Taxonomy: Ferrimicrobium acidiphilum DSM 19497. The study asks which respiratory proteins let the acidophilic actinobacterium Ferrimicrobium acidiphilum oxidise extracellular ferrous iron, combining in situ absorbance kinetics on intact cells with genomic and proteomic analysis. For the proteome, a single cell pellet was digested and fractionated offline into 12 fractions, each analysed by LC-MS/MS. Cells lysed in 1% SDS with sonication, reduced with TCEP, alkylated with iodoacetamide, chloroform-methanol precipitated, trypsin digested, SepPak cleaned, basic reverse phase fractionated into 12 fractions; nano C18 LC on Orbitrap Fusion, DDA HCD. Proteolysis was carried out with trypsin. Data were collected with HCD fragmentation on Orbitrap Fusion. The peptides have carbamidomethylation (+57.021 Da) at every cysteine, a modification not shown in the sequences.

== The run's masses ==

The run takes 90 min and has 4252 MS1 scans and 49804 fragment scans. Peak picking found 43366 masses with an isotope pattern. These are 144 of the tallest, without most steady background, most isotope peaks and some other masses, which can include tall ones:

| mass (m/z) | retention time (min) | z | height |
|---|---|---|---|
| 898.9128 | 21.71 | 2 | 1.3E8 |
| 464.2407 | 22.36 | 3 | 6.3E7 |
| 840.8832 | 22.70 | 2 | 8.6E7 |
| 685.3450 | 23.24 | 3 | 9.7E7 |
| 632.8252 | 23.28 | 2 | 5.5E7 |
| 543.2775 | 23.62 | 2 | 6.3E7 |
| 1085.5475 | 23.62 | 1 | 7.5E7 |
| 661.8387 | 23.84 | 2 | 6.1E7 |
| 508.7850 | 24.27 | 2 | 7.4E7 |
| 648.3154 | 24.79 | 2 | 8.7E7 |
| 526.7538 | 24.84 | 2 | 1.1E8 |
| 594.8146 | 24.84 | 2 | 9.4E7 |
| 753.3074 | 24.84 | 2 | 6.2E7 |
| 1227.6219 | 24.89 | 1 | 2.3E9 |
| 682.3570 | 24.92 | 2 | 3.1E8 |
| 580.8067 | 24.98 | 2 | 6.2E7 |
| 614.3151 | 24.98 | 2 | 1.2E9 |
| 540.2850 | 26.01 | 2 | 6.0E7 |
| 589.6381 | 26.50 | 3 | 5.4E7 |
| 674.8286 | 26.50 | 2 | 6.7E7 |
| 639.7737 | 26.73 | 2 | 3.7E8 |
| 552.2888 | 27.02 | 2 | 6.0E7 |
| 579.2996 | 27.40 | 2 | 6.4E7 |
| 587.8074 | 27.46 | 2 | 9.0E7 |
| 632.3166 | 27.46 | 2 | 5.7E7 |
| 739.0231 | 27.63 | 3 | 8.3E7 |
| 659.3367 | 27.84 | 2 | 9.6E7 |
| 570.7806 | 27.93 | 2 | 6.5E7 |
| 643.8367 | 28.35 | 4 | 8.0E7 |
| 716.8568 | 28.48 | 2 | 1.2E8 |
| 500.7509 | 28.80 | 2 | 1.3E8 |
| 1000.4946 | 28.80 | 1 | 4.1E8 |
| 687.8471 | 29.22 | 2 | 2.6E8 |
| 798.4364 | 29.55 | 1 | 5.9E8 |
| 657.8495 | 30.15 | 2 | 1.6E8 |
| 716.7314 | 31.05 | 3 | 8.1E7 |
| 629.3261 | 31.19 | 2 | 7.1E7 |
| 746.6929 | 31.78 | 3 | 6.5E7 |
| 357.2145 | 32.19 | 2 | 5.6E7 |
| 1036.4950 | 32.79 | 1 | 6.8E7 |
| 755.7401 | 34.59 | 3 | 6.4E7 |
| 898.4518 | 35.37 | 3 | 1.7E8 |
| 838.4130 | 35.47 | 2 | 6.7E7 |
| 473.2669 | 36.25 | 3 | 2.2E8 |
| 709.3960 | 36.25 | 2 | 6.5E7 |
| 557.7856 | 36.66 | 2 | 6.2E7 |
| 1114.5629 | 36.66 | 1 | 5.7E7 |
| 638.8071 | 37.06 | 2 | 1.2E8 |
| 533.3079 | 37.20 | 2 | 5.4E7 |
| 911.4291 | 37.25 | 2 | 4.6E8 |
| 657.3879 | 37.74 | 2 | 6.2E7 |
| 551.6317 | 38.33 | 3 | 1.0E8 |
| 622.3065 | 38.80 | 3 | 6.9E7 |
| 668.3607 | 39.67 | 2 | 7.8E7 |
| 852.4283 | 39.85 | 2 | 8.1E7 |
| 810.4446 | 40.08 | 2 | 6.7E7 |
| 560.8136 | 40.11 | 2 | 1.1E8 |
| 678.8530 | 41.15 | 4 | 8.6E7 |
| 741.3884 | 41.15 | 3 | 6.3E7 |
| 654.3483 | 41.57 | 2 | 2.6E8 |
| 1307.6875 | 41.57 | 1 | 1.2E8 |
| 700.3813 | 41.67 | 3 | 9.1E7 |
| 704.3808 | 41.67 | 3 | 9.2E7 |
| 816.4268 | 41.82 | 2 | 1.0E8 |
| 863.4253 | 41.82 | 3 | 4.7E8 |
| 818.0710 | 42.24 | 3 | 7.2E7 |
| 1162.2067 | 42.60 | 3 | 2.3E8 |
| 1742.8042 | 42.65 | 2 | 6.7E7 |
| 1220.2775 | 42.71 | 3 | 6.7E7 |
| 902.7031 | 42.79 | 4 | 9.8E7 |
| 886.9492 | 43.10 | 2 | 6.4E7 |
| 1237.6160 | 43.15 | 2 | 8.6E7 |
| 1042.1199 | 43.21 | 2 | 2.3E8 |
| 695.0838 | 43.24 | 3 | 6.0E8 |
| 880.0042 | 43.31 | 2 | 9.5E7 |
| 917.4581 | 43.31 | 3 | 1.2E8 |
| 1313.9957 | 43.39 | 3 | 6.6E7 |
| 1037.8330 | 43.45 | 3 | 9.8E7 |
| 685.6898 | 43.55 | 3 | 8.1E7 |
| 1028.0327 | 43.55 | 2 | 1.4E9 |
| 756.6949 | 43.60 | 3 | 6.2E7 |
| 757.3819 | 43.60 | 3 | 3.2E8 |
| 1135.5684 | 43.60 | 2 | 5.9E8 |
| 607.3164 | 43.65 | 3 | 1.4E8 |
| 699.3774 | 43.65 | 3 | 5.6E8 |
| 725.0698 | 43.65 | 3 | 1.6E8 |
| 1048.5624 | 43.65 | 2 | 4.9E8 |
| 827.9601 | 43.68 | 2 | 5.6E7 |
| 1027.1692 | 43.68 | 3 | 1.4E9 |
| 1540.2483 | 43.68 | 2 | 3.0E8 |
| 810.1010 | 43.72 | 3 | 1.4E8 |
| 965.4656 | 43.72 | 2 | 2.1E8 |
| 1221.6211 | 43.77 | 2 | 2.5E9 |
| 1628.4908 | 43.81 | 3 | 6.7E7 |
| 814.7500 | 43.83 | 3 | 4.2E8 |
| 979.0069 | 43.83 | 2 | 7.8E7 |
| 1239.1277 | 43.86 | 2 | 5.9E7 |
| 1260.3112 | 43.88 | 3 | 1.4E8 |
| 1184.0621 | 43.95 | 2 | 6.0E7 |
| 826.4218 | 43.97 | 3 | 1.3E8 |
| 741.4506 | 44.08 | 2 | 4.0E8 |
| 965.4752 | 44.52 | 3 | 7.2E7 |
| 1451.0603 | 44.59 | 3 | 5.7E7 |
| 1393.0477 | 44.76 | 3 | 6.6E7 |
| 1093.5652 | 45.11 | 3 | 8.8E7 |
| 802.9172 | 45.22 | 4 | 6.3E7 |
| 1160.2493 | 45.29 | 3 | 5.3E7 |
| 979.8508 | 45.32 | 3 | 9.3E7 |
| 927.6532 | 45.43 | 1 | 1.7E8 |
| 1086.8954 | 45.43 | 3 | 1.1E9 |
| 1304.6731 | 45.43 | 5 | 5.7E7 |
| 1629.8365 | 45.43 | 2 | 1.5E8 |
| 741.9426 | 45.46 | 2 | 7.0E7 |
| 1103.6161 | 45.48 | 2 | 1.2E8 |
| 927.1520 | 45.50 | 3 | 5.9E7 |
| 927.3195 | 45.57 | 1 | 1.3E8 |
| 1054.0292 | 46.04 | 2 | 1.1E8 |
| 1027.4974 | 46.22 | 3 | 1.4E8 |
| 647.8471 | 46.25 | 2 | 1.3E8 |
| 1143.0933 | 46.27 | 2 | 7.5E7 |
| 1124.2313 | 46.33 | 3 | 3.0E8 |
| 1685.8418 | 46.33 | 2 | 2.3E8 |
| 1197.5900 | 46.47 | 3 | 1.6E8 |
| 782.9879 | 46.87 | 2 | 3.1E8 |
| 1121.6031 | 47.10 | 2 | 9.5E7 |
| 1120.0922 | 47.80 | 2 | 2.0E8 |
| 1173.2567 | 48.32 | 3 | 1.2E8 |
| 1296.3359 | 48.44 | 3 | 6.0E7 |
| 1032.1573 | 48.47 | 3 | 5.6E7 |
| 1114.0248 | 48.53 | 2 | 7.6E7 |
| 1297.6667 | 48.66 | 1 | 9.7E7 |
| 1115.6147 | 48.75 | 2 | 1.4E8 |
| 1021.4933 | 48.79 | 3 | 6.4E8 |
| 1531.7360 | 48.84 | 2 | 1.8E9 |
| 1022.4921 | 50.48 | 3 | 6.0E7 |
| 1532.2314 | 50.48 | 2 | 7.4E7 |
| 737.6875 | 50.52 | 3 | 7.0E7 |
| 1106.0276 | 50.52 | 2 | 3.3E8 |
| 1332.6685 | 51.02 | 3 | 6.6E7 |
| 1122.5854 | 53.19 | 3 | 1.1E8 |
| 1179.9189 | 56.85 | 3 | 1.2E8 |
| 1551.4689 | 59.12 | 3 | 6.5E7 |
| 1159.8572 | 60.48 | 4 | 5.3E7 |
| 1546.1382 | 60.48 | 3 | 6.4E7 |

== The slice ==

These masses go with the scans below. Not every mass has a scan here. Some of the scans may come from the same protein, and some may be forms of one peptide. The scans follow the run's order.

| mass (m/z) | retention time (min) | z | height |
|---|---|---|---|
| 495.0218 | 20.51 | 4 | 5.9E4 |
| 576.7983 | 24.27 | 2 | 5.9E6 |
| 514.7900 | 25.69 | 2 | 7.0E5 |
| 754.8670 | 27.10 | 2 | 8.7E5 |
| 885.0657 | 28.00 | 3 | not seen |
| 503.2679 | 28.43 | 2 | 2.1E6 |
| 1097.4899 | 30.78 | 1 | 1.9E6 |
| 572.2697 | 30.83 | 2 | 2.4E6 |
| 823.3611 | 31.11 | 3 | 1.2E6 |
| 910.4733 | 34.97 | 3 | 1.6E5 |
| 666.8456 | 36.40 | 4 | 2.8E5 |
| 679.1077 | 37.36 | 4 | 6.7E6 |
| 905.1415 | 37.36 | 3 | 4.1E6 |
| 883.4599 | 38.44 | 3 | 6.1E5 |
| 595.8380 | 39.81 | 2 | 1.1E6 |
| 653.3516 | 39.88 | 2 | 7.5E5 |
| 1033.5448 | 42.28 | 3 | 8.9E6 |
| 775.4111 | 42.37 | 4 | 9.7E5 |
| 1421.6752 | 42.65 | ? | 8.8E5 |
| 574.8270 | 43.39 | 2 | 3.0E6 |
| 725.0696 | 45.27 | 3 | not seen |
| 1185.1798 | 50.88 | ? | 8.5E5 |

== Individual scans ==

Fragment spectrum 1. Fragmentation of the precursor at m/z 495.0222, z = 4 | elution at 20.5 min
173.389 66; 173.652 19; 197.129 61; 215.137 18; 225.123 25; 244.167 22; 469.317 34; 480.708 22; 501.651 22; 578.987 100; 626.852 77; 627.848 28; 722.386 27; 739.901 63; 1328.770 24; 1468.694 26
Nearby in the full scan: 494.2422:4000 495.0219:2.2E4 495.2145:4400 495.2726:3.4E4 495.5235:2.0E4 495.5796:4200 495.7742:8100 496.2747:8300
What each peak is: 244.167 (y2+ +PK), 469.317 (y4+ +PK), 626.852 (y11++), 739.901 (y13++ +PE), 578.987 (y16+++ +GAK), 225.123 (b2-H2O+), 215.137 (a2+)
Possible sequences: {"ELGAKPEPQSDDKLPKPK": "90%"}

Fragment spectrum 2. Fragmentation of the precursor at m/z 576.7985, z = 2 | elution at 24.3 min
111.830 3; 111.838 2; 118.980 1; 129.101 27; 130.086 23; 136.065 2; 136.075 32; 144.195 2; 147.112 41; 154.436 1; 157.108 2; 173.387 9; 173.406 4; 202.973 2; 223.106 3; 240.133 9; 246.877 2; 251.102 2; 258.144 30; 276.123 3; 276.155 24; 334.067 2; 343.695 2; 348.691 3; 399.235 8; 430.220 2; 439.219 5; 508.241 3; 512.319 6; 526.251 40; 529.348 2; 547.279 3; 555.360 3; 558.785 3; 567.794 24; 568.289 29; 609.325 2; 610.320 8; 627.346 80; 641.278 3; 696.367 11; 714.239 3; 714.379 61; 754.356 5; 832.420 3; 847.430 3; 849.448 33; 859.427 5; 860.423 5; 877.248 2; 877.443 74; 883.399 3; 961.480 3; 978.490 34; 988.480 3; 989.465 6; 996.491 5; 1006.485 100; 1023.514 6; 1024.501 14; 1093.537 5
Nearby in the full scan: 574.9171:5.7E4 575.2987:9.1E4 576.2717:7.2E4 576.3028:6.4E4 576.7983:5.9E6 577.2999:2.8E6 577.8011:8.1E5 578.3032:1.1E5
What each peak is: 147.112 (y1+ +K), 276.155 (y2+ +E), 439.219 (y3+ +Y), 526.251 (y4+ +S), 641.278 (y5+ +D), 754.356 (y6+ +L), 883.399 (y7+ +E), 996.491 (y8+ +I), 399.235 (b3+ +RIE), 512.319 (b4+ +L), 627.346 (b5+ +D), 714.379 (b6+ +S), 877.443 (b7+ +Y), 1006.485 (b8+ +E), 129.101 (y1-H2O+), 130.086 (y1-NH3+), 258.144 (y2-H2O+), 508.241 (y4-H2O+), 610.320 (b5-NH3+), 696.367 (b6-H2O+), 348.691 (b6-H2O++), 859.427 (b7-H2O+), 860.423 (b7-NH3+), 430.220 (b7-H2O++), 988.480 (b8-H2O+), 989.465 (b8-NH3+), 849.448 (a7+), 978.490 (a8+), 567.794 (p-H2O++), 568.289 (p-NH3++), 223.106 (int. SY-CO), 251.102 (int. SY), 136.075 (immonium Y)
Possible sequences: {"RIELDSYEK": "99%"}

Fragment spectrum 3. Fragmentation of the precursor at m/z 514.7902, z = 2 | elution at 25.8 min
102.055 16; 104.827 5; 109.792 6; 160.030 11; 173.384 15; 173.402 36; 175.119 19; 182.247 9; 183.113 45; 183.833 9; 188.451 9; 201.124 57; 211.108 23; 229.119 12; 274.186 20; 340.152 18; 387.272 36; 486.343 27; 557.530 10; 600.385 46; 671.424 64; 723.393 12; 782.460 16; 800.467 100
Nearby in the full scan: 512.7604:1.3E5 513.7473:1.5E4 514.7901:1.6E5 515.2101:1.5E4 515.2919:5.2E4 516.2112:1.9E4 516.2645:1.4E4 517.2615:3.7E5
What each peak is: 175.119 (y1+ +R), 274.186 (y2+ +V), 387.272 (y3+ +I), 486.343 (y4+ +V), 600.385 (y5+ +N), 671.424 (y6+ +A), 800.467 (y7+ +E), 229.119 (b2+ +EV), 782.460 (y7-H2O+), 211.108 (b2-H2O+), 340.152 (b3-H2O+), 102.055 (a1+), 201.124 (a2+)
Possible sequences: {"EVEANVIVR": "99%"}

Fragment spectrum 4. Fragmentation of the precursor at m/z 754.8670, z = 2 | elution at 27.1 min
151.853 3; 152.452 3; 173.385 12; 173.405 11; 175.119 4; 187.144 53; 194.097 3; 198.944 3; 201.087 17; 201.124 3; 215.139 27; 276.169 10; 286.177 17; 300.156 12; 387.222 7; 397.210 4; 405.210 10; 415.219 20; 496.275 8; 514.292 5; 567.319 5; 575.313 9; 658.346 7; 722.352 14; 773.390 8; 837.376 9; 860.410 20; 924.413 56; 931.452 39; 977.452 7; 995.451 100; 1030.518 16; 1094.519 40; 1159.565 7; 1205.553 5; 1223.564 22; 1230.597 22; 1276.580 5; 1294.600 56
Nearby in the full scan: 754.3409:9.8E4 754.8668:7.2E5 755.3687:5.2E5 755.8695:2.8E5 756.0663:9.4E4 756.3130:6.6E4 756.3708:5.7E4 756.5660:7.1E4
What each peak is: 175.119 (y1+ +R), 276.169 (y2+ +T), 405.210 (y3+ +E), 575.313 (y5+ +GI), 722.352 (y6+ +M(+15.99)), 837.376 (y7+ +D), 924.413 (y8+ +S), 995.451 (y9+ +A), 1094.519 (y10+ +V), 1223.564 (y11+ +Q(+0.98)), 1294.600 (y12+ +A), 215.139 (b2+ +TI), 286.177 (b3+ +A), 415.219 (b4+ +Q(+0.98)), 514.292 (b5+ +V), 860.410 (y8-CH4SO+), 931.452 (y9-CH4SO+), 1030.518 (y10-CH4SO+), 1159.565 (y11-CH4SO+), 1205.553 (y11-H2O+), 1230.597 (y12-CH4SO+), 1276.580 (y12-H2O+), 397.210 (b4-H2O+), 496.275 (b5-H2O+), 567.319 (b6-H2O+), 187.144 (a2+), 387.222 (a4+), 201.087 (int. AQ(+0.98)), 300.156 (int. AQ(+0.98)V)
Possible sequences: {"TIAQ(+0.98)VASDM(+15.99)GIETR": "99%"}

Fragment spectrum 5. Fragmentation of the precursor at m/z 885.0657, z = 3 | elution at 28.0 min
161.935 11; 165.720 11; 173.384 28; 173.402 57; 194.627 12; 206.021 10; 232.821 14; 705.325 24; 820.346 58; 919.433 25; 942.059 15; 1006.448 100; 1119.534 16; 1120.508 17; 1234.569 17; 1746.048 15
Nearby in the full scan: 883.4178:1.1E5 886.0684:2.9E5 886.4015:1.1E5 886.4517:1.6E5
What each peak is: 705.325 (y7+), 820.346 (y8+ +D), 1006.448 (y10+ +SV), 1119.534 (y11+ +I), 1234.569 (y12+ +D)
Possible sequences: {"GKNINAM(+15.99)QLDTGCDISVDDDGSVGR": "60%"}

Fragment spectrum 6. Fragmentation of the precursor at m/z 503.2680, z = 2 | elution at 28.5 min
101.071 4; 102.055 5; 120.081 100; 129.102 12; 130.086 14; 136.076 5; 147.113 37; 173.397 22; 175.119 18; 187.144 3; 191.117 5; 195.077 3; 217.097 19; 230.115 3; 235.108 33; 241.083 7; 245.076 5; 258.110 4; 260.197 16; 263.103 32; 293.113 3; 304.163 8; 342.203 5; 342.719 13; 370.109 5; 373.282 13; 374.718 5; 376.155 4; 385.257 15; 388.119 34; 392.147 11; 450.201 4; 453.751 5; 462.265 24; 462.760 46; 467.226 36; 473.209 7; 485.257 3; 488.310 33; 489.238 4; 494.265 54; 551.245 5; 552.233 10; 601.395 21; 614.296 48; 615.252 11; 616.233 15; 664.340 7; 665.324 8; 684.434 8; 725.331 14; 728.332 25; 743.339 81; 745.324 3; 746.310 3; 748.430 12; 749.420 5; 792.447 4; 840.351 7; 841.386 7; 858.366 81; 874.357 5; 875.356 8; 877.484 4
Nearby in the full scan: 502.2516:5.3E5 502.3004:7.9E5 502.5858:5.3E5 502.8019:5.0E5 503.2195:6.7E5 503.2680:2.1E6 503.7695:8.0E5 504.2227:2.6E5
What each peak is: 147.113 (y1+ +K), 260.197 (y2+ +I), 373.282 (y3+ +L), 488.310 (y4+ +D), 601.395 (y5+ +I), 748.430 (y6+ +M(+15.99)), 374.718 (y6++), 877.484 (y7+ +E), 258.110 (b2+ +QE), 129.102 (y1-H2O+), 130.086 (y1-NH3+), 684.434 (y6-CH4SO+), 342.719 (y6-CH4SO++), 241.083 (b2-NH3+), 388.119 (b3-NH3+), 615.252 (b5-H2O+), 616.233 (b5-NH3+), 728.332 (b6-H2O+), 101.071 (a1+), 230.115 (a2+), 494.265 (p-H2O++), 342.203 (int. IDL), 376.155 (int. M(+15.99)ID), 489.238 (int. M(+15.99)IDL), 102.055 (immonium E)
Possible sequences: {"QEM(+15.99)IDLIK": "99%"}

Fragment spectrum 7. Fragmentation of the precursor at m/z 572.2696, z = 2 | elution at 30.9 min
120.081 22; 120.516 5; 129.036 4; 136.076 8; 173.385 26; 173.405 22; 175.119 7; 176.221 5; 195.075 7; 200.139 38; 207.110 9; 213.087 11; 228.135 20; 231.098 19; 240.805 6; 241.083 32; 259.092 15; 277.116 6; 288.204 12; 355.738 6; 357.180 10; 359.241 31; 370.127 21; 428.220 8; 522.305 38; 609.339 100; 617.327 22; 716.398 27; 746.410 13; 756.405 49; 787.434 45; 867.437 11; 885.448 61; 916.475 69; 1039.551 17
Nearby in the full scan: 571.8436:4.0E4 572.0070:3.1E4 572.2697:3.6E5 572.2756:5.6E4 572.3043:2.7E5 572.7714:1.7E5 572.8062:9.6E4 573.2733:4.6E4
What each peak is: 175.119 (y1+ +R), 288.204 (y2+ +L), 359.241 (y3+ +A), 522.305 (y4+ +Y), 609.339 (y5+ +S), 756.405 (y6+ +F), 885.448 (y7+ +E), 259.092 (b2+ +EE), 867.437 (y7-H2O+), 241.083 (b2-H2O+), 370.127 (b3-H2O+), 231.098 (a2+), 277.116 (int. EF), 120.081 (immonium F), 136.076 (immonium Y)
Possible sequences: {"EEEFSYALR": "99%"}

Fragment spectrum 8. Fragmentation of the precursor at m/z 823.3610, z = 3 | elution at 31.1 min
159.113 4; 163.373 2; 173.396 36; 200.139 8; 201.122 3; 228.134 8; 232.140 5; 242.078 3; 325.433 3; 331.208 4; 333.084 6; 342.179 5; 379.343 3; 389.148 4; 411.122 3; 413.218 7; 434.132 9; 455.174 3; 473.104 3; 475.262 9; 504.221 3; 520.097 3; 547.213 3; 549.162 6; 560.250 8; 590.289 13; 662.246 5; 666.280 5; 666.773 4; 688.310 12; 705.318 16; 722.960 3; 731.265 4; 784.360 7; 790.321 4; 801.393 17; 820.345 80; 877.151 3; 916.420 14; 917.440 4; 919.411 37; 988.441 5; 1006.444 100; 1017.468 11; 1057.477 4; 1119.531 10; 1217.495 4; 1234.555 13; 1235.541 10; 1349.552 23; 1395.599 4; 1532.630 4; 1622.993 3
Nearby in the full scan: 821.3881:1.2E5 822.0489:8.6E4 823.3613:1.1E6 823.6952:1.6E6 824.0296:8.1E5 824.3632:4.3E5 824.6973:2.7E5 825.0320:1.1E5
What each peak is: 232.140 (y2+ +GR), 331.208 (y3+ +V), 475.262 (y5+ +GS), 590.289 (y6+ +D), 705.318 (y7+ +D), 820.345 (y8+ +D), 919.411 (y9+ +V), 1006.444 (y10+ +S), 1119.531 (y11+ +I), 1234.555 (y12+ +D), 228.134 (b2+ +NI), 342.179 (b3+ +N), 413.218 (b4+ +A), 560.250 (b5+ +M(+15.99)), 688.310 (b6+ +Q), 801.393 (b7+ +L), 916.420 (b8+ +D), 1017.468 (b9+ +T), 1349.552 (b12+ +GCD), 988.441 (y10-H2O+), 784.360 (b7-NH3+), 1217.495 (b11-NH3+), 1532.630 (b14-NH3+), 200.139 (a2+), 201.122 (int. IS), 333.084 (int. GCD), 389.148 (int. CDI), 434.132 (int. DTGC)
Possible sequences: {"NINAM(+15.99)QLDTGCDISVDDDGSVGR": "99%"}

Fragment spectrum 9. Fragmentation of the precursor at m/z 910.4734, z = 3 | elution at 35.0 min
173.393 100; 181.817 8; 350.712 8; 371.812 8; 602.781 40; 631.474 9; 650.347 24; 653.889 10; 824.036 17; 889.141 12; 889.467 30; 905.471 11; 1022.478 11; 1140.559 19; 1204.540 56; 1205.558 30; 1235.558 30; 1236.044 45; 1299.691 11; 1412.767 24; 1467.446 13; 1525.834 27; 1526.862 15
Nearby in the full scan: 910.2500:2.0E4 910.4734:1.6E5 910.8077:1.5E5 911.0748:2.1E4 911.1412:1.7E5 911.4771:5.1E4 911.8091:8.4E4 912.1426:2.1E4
What each peak is: 1204.540 (y11+), 602.781 (y11++), 1299.691 (b13+), 650.347 (b13++), 1412.767 (b14+ +L), 1525.834 (b15+ +I), 889.141 (p-CH4SO+++), 889.467 (p-CH4SO+++ M+1)
Possible sequences: {"DTSTIRPLSATVGLIPTAHGSGM(+15.99)FQR": "60%"}

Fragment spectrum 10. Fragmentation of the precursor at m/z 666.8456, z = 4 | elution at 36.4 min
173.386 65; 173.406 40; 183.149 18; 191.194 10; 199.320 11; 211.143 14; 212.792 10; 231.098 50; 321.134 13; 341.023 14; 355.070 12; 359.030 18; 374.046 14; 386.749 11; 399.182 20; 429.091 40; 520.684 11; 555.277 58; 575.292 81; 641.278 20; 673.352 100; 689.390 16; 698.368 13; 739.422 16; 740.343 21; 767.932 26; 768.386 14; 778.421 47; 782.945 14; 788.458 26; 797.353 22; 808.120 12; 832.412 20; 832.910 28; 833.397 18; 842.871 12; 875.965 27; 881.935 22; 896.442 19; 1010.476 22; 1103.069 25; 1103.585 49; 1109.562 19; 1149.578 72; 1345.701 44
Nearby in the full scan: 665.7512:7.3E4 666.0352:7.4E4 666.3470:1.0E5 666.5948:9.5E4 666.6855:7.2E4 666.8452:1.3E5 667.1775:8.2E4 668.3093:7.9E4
What each peak is: 1149.578 (y11+), 575.292 (y11++), 1345.701 (y13+ +PV), 673.352 (y13++), 778.421 (y15++ +PI), 641.278 (b6+), 740.343 (b7+ +V), 797.353 (b8+ +G), 399.182 (b8++), 896.442 (b9+ +V), 1010.476 (b10+ +N), 1109.562 (b11+ +V), 555.277 (b11++), 875.965 (y17-H2O++), 183.149 (int. PI-CO), 211.143 (int. PI)
Possible sequences: {"HIDAGM(+15.99)VGVNVPIPVPVAYHSFGGSK": "90%"}

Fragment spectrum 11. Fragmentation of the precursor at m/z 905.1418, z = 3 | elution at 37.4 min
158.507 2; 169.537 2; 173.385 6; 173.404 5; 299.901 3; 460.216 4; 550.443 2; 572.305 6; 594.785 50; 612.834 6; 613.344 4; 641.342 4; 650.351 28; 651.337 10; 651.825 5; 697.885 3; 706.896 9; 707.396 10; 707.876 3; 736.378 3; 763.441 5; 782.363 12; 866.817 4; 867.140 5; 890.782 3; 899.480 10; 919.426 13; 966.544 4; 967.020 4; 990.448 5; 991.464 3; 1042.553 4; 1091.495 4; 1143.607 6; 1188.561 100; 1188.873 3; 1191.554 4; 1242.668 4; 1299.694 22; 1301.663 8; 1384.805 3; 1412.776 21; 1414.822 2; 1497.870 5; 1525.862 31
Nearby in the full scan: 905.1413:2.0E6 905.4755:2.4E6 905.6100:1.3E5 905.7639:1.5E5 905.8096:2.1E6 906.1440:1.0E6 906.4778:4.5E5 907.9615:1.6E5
What each peak is: 782.363 (y7+), 919.426 (y8+ +H), 460.216 (y8++), 990.448 (y9+ +A), 1091.495 (y10+ +T), 1188.561 (y11+ +P), 594.785 (y11++), 1301.663 (y12+ +I), 651.337 (y12++), 707.876 (y13++ +L), 736.378 (y14++ +G), 1042.553 (b10+), 1143.607 (b11+ +T), 572.305 (b11++), 1242.668 (b12+ +V), 1299.694 (b13+ +G), 650.351 (b13++), 1412.776 (b14+ +L), 706.896 (b14++), 1525.862 (b15+ +I), 763.441 (b15++), 966.544 (b19++), 612.834 (b12-H2O++), 641.342 (b13-H2O++), 697.885 (b14-H2O++), 1497.870 (a15+), 899.480 (p-NH3+++), 707.396 (b14++ M+1)
Possible sequences: {"DTSTIRPLSATVGLIPTAHGSGMFQR": "90%"}

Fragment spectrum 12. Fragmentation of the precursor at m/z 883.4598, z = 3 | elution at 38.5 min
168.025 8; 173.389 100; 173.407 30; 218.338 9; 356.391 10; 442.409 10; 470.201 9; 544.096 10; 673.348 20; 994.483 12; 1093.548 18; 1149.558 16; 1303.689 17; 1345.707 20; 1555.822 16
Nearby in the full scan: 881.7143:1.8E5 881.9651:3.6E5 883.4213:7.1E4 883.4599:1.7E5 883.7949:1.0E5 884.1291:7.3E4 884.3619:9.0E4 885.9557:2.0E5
Relative to scan 10, the neutral mass is about 16.00 Da lighter. Shared peaks include scan 10's y11+, y13+ and y13++. Shifted by that mass: that scan's b10+ to 994.483, b11+ to 1093.548.
What each peak is: 1149.558 (y11+), 1345.707 (y13+ +PV), 673.348 (y13++), 1555.822 (y15+ +PI), 994.483 (b10+), 1093.548 (b11+ +V), 1303.689 (b13+ +PI)
Possible sequences: {"HIDAGMVGVNVPIPVPVAYHSFGGSK": "60%"}

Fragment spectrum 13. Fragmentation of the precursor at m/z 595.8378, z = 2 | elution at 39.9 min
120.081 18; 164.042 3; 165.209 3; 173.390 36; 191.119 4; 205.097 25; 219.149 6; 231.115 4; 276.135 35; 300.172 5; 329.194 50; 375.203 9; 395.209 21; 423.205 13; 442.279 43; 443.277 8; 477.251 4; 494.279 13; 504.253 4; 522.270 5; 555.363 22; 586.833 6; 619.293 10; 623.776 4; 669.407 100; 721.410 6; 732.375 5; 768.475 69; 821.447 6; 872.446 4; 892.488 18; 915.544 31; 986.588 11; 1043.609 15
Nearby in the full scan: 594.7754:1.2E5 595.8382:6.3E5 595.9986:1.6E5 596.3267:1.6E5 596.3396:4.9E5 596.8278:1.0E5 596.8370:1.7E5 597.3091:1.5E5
What each peak is: 329.194 (y3+ +PGR), 442.279 (y4+ +L), 555.363 (y5+ +I), 669.407 (y6+ +N), 768.475 (y7+ +V), 915.544 (y8+ +F), 986.588 (y9+ +A), 1043.609 (y10+ +G), 205.097 (b2+ +FG), 276.135 (b3+ +A), 423.205 (b4+ +F), 522.270 (b5+ +V), 619.293 (b6-NH3+), 732.375 (b7-NH3+), 395.209 (a4+), 494.279 (a5+), 586.833 (p-H2O++), 375.203 (int. GAFV), 120.081 (immonium F)
Possible sequences: {"FGAFVNILPGR": "99%"}

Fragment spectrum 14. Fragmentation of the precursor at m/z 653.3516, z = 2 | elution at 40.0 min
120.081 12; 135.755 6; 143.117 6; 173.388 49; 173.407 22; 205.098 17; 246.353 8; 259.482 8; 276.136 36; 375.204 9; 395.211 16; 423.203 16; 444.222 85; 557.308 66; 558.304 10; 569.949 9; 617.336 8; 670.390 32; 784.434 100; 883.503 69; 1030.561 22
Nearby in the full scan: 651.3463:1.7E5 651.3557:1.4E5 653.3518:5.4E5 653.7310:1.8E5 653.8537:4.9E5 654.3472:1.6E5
Compared with scan 13, the neutral mass is about 115.03 Da heavier. Shared peaks include that scan's b2+, b3+ and b4+. Shifted by that mass: scan 13's y3+ to 444.222 (y4+ here), y4+ to 557.308 (y5+ here), y5+ to 670.390 (y6+ here), y6+ to 784.434 (y7+ here), y7+ to 883.503 (y8+ here).
What each peak is: 444.222 (y4+), 557.308 (y5+ +L), 670.390 (y6+ +I), 784.434 (y7+ +N), 883.503 (y8+ +V), 205.098 (b2+ +FG), 276.136 (b3+ +A), 423.203 (b4+ +F), 395.211 (a4+), 375.204 (int. GAFV), 120.081 (immonium F)
Possible sequences: {"FGAFVNILPGRD": "99%"}

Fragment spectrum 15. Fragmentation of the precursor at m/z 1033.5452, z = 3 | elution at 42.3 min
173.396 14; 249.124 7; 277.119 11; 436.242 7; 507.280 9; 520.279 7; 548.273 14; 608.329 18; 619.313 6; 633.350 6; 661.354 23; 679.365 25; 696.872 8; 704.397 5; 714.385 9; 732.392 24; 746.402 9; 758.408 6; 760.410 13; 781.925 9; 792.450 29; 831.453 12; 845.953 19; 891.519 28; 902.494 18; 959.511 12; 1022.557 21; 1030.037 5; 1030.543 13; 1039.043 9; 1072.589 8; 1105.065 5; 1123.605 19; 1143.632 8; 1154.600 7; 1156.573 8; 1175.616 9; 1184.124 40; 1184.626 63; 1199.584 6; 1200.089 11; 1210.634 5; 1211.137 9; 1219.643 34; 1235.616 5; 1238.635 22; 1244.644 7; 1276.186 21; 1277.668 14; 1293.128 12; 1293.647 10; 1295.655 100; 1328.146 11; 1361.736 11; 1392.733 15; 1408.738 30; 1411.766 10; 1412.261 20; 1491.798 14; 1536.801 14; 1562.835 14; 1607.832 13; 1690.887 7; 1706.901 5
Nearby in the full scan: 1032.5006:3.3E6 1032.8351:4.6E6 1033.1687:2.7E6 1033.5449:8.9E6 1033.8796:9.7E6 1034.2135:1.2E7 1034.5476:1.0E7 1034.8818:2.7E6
What each peak is: 436.242 (y4+), 507.280 (y5+ +A), 608.329 (y6+ +T), 679.365 (y7+ +A), 792.450 (y8+ +L), 891.519 (y9+ +V), 1022.557 (y10+ +M), 1123.605 (y11+ +T), 1238.635 (y12+ +D), 1295.655 (y13+ +G), 1408.738 (y14+ +L), 1536.801 (y15+ +Q), 1607.832 (y16+ +A), 1706.901 (y17+ +V), 1184.124 (y24++), 1219.643 (y25++ +A), 1276.186 (y26++ +L), 1411.766 (y29++ +TGL), 277.119 (b2+ +FE), 548.273 (b5+ +TGL), 661.354 (b6+ +L), 732.392 (b7+ +A), 1392.733 (b14+), 696.872 (b14++), 1491.798 (b15+ +V), 746.402 (b15++), 1562.835 (b16+ +A), 781.925 (b16++), 1690.887 (b17+ +Q), 845.953 (b17++), 902.494 (b18++ +L), 1039.043 (b21++ +GDT), 1210.634 (b24++ +MVL), 1175.616 (y24-NH3++), 1211.137 (y25-NH3++), 714.385 (b7-H2O+), 1030.037 (b21-H2O++), 249.124 (a2+), 520.279 (a5+), 704.397 (a7+), 1184.626 (y24++ M+1), 1412.261 (y29++ M+1)
Possible sequences: {"FETGLLAPQAHGAVVAQLGDTMVLATATTSK": "99%"}

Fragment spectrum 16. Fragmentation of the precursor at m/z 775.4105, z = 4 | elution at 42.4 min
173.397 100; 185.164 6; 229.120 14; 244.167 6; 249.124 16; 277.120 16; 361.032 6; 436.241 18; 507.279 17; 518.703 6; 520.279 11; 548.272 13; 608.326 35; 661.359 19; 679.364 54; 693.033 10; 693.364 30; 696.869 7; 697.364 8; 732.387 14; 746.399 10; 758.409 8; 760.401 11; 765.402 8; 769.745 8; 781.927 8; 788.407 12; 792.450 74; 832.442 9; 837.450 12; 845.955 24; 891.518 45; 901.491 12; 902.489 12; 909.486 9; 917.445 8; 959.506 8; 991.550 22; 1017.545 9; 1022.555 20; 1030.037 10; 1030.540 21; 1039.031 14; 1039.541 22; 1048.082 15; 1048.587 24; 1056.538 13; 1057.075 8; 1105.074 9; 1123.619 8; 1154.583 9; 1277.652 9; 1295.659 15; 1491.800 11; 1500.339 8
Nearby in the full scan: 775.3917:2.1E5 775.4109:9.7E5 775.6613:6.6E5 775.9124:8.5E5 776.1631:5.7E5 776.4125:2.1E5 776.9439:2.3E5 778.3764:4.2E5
The same neutral mass as scan 15, in a different charge state and at about the same time. Recurring here: that scan's y5+, y6+, y7+, y8+, y9+, y10+, y11+ and y13+.
What each peak is: 436.241 (y4+), 507.279 (y5+ +A), 608.326 (y6+ +T), 679.364 (y7+ +A), 792.450 (y8+ +L), 891.518 (y9+ +V), 1022.555 (y10+ +M), 1123.619 (y11+ +T), 1295.659 (y13+ +GD), 277.120 (b2+ +FE), 548.272 (b5+ +TGL), 661.359 (b6+ +L), 732.387 (b7+ +A), 696.869 (b14++), 1491.800 (b15+ +V), 746.399 (b15++), 781.927 (b16++ +A), 845.955 (b17++ +Q), 902.489 (b18++ +L), 1039.031 (b21++ +GDT), 1277.652 (y13-H2O+), 837.450 (b17-NH3++), 1030.037 (b21-H2O++), 1030.540 (b21-NH3++), 249.124 (a2+), 520.279 (a5+), 1039.541 (b21++ M+1)
Possible sequences: {"FETGLLAPQAHGAVVAQLGDTMVLATATTSK": "99%"}

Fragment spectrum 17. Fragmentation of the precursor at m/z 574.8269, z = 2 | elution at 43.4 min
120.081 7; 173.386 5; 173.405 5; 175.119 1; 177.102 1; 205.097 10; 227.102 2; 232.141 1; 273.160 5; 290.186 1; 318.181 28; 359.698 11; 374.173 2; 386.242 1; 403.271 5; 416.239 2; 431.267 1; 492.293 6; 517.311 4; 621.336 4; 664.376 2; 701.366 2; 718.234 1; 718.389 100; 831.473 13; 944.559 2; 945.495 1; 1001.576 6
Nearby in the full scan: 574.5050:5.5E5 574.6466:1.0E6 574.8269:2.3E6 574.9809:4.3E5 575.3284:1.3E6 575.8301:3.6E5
What each peak is: 175.119 (y1+ +R), 232.141 (y2+ +G), 492.293 (y4+ +FI), 621.336 (y5+ +E), 718.389 (y6+ +P), 359.698 (y6++), 831.473 (y7+ +L), 416.239 (y7++), 944.559 (y8+ +L), 1001.576 (y9+ +G), 205.097 (b2+ +FG), 318.181 (b3+ +L), 431.267 (b4+ +L), 701.366 (y6-NH3+), 177.102 (a2+), 290.186 (a3+), 403.271 (a4+), 227.102 (int. PE), 374.173 (int. PEF), 120.081 (immonium F)
Possible sequences: {"FGLLPEFIGR": "99%"}

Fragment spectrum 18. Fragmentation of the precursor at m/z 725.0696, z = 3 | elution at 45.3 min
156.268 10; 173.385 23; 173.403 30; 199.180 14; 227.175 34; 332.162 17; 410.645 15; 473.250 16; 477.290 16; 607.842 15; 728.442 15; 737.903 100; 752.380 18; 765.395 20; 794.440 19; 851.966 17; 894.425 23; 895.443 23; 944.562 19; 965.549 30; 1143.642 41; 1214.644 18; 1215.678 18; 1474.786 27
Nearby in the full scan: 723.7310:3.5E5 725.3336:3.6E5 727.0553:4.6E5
What each peak is: 1143.642 (y10+), 607.842 (y11++ +A), 1474.786 (y13+ +PY), 737.903 (y13++), 794.440 (y14++ +I), 851.966 (y15++ +D), 227.175 (b2+ +IL), 1214.644 (b11+), 199.180 (a2+), 332.162 (int. PYA)
Possible sequences: {"ILMLDIPYAPSELIEATKR": "90%"}

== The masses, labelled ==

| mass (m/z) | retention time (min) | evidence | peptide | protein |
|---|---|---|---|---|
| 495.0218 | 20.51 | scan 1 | ELGAKPEPQSDDKLPKPK | clpX |
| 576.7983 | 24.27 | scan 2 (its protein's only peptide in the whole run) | RIELDSYEK | Putative pterin-4-alpha-carbinolamine dehydratase (A0A0D8FVU6) (rests on one peptide) |
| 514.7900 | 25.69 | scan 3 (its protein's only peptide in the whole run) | EVEANVIVR | coaD (rests on one peptide) |
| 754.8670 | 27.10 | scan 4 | TIAQ(+0.98)VASDM(+15.99)GIETR | ilvE2 |
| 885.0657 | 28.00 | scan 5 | GKNINAM(+15.99)QLDTGCDISVDDDGSVGR (uncertain) | pnp, if the peptide is right |
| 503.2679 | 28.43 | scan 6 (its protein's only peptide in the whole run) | QEM(+15.99)IDLIK | DUF948 domain-containing protein (A0A0D8FXP8) (rests on one peptide) |
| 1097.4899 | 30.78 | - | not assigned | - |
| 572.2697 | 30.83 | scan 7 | EEEFSYALR | pnp |
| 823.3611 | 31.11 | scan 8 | NINAM(+15.99)QLDTGCDISVDDDGSVGR | pnp |
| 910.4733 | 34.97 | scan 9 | DTSTIRPLSATVGLIPTAHGSGM(+15.99)FQR (uncertain) | pnp, if the peptide is right |
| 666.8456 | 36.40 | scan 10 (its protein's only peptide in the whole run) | HIDAGM(+15.99)VGVNVPIPVPVAYHSFGGSK | bauC (rests on one peptide) |
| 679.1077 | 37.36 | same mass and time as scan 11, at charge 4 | DTSTIRPLSATVGLIPTAHGSGMFQR | pnp |
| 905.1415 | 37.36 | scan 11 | DTSTIRPLSATVGLIPTAHGSGMFQR | pnp |
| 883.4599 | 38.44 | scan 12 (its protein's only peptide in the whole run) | HIDAGMVGVNVPIPVPVAYHSFGGSK (uncertain) | bauC, if the peptide is right (rests on one peptide) |
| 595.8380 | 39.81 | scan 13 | FGAFVNILPGR | pnp |
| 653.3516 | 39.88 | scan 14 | FGAFVNILPGRD | pnp |
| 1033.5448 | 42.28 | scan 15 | FETGLLAPQAHGAVVAQLGDTMVLATATTSK | pnp |
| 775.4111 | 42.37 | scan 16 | FETGLLAPQAHGAVVAQLGDTMVLATATTSK | pnp |
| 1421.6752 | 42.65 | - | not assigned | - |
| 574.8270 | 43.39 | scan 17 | FGLLPEFIGR | clpX |
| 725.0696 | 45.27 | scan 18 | ILMLDIPYAPSELIEATKR | ilvE2 |
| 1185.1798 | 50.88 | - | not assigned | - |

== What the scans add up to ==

- Scans 1 and 17: 2 peptides of ATP-dependent Clp protease ATP-binding subunit ClpX (clpX, A0A0D8FYG8). These scans cover residues 49-66 and 291-300 of its 420 residues.
- Scans 4 and 18: 2 peptides of Branched-chain-amino-acid aminotransferase (ilvE2, A0A0D8FYL4). These scans cover residues 67-85 and 224-237 of its 308 residues.
- Scans 7, 8, 11, 13, 14, 15 and 16: 6 peptides of Polyribonucleotide nucleotidyltransferase (pnp, A0A0D8FYI0). These scans cover residues 19-49, 341-366, 439-447, 596-618 and 661-672 of its 768 residues. Scans 5 and 9 may belong here too.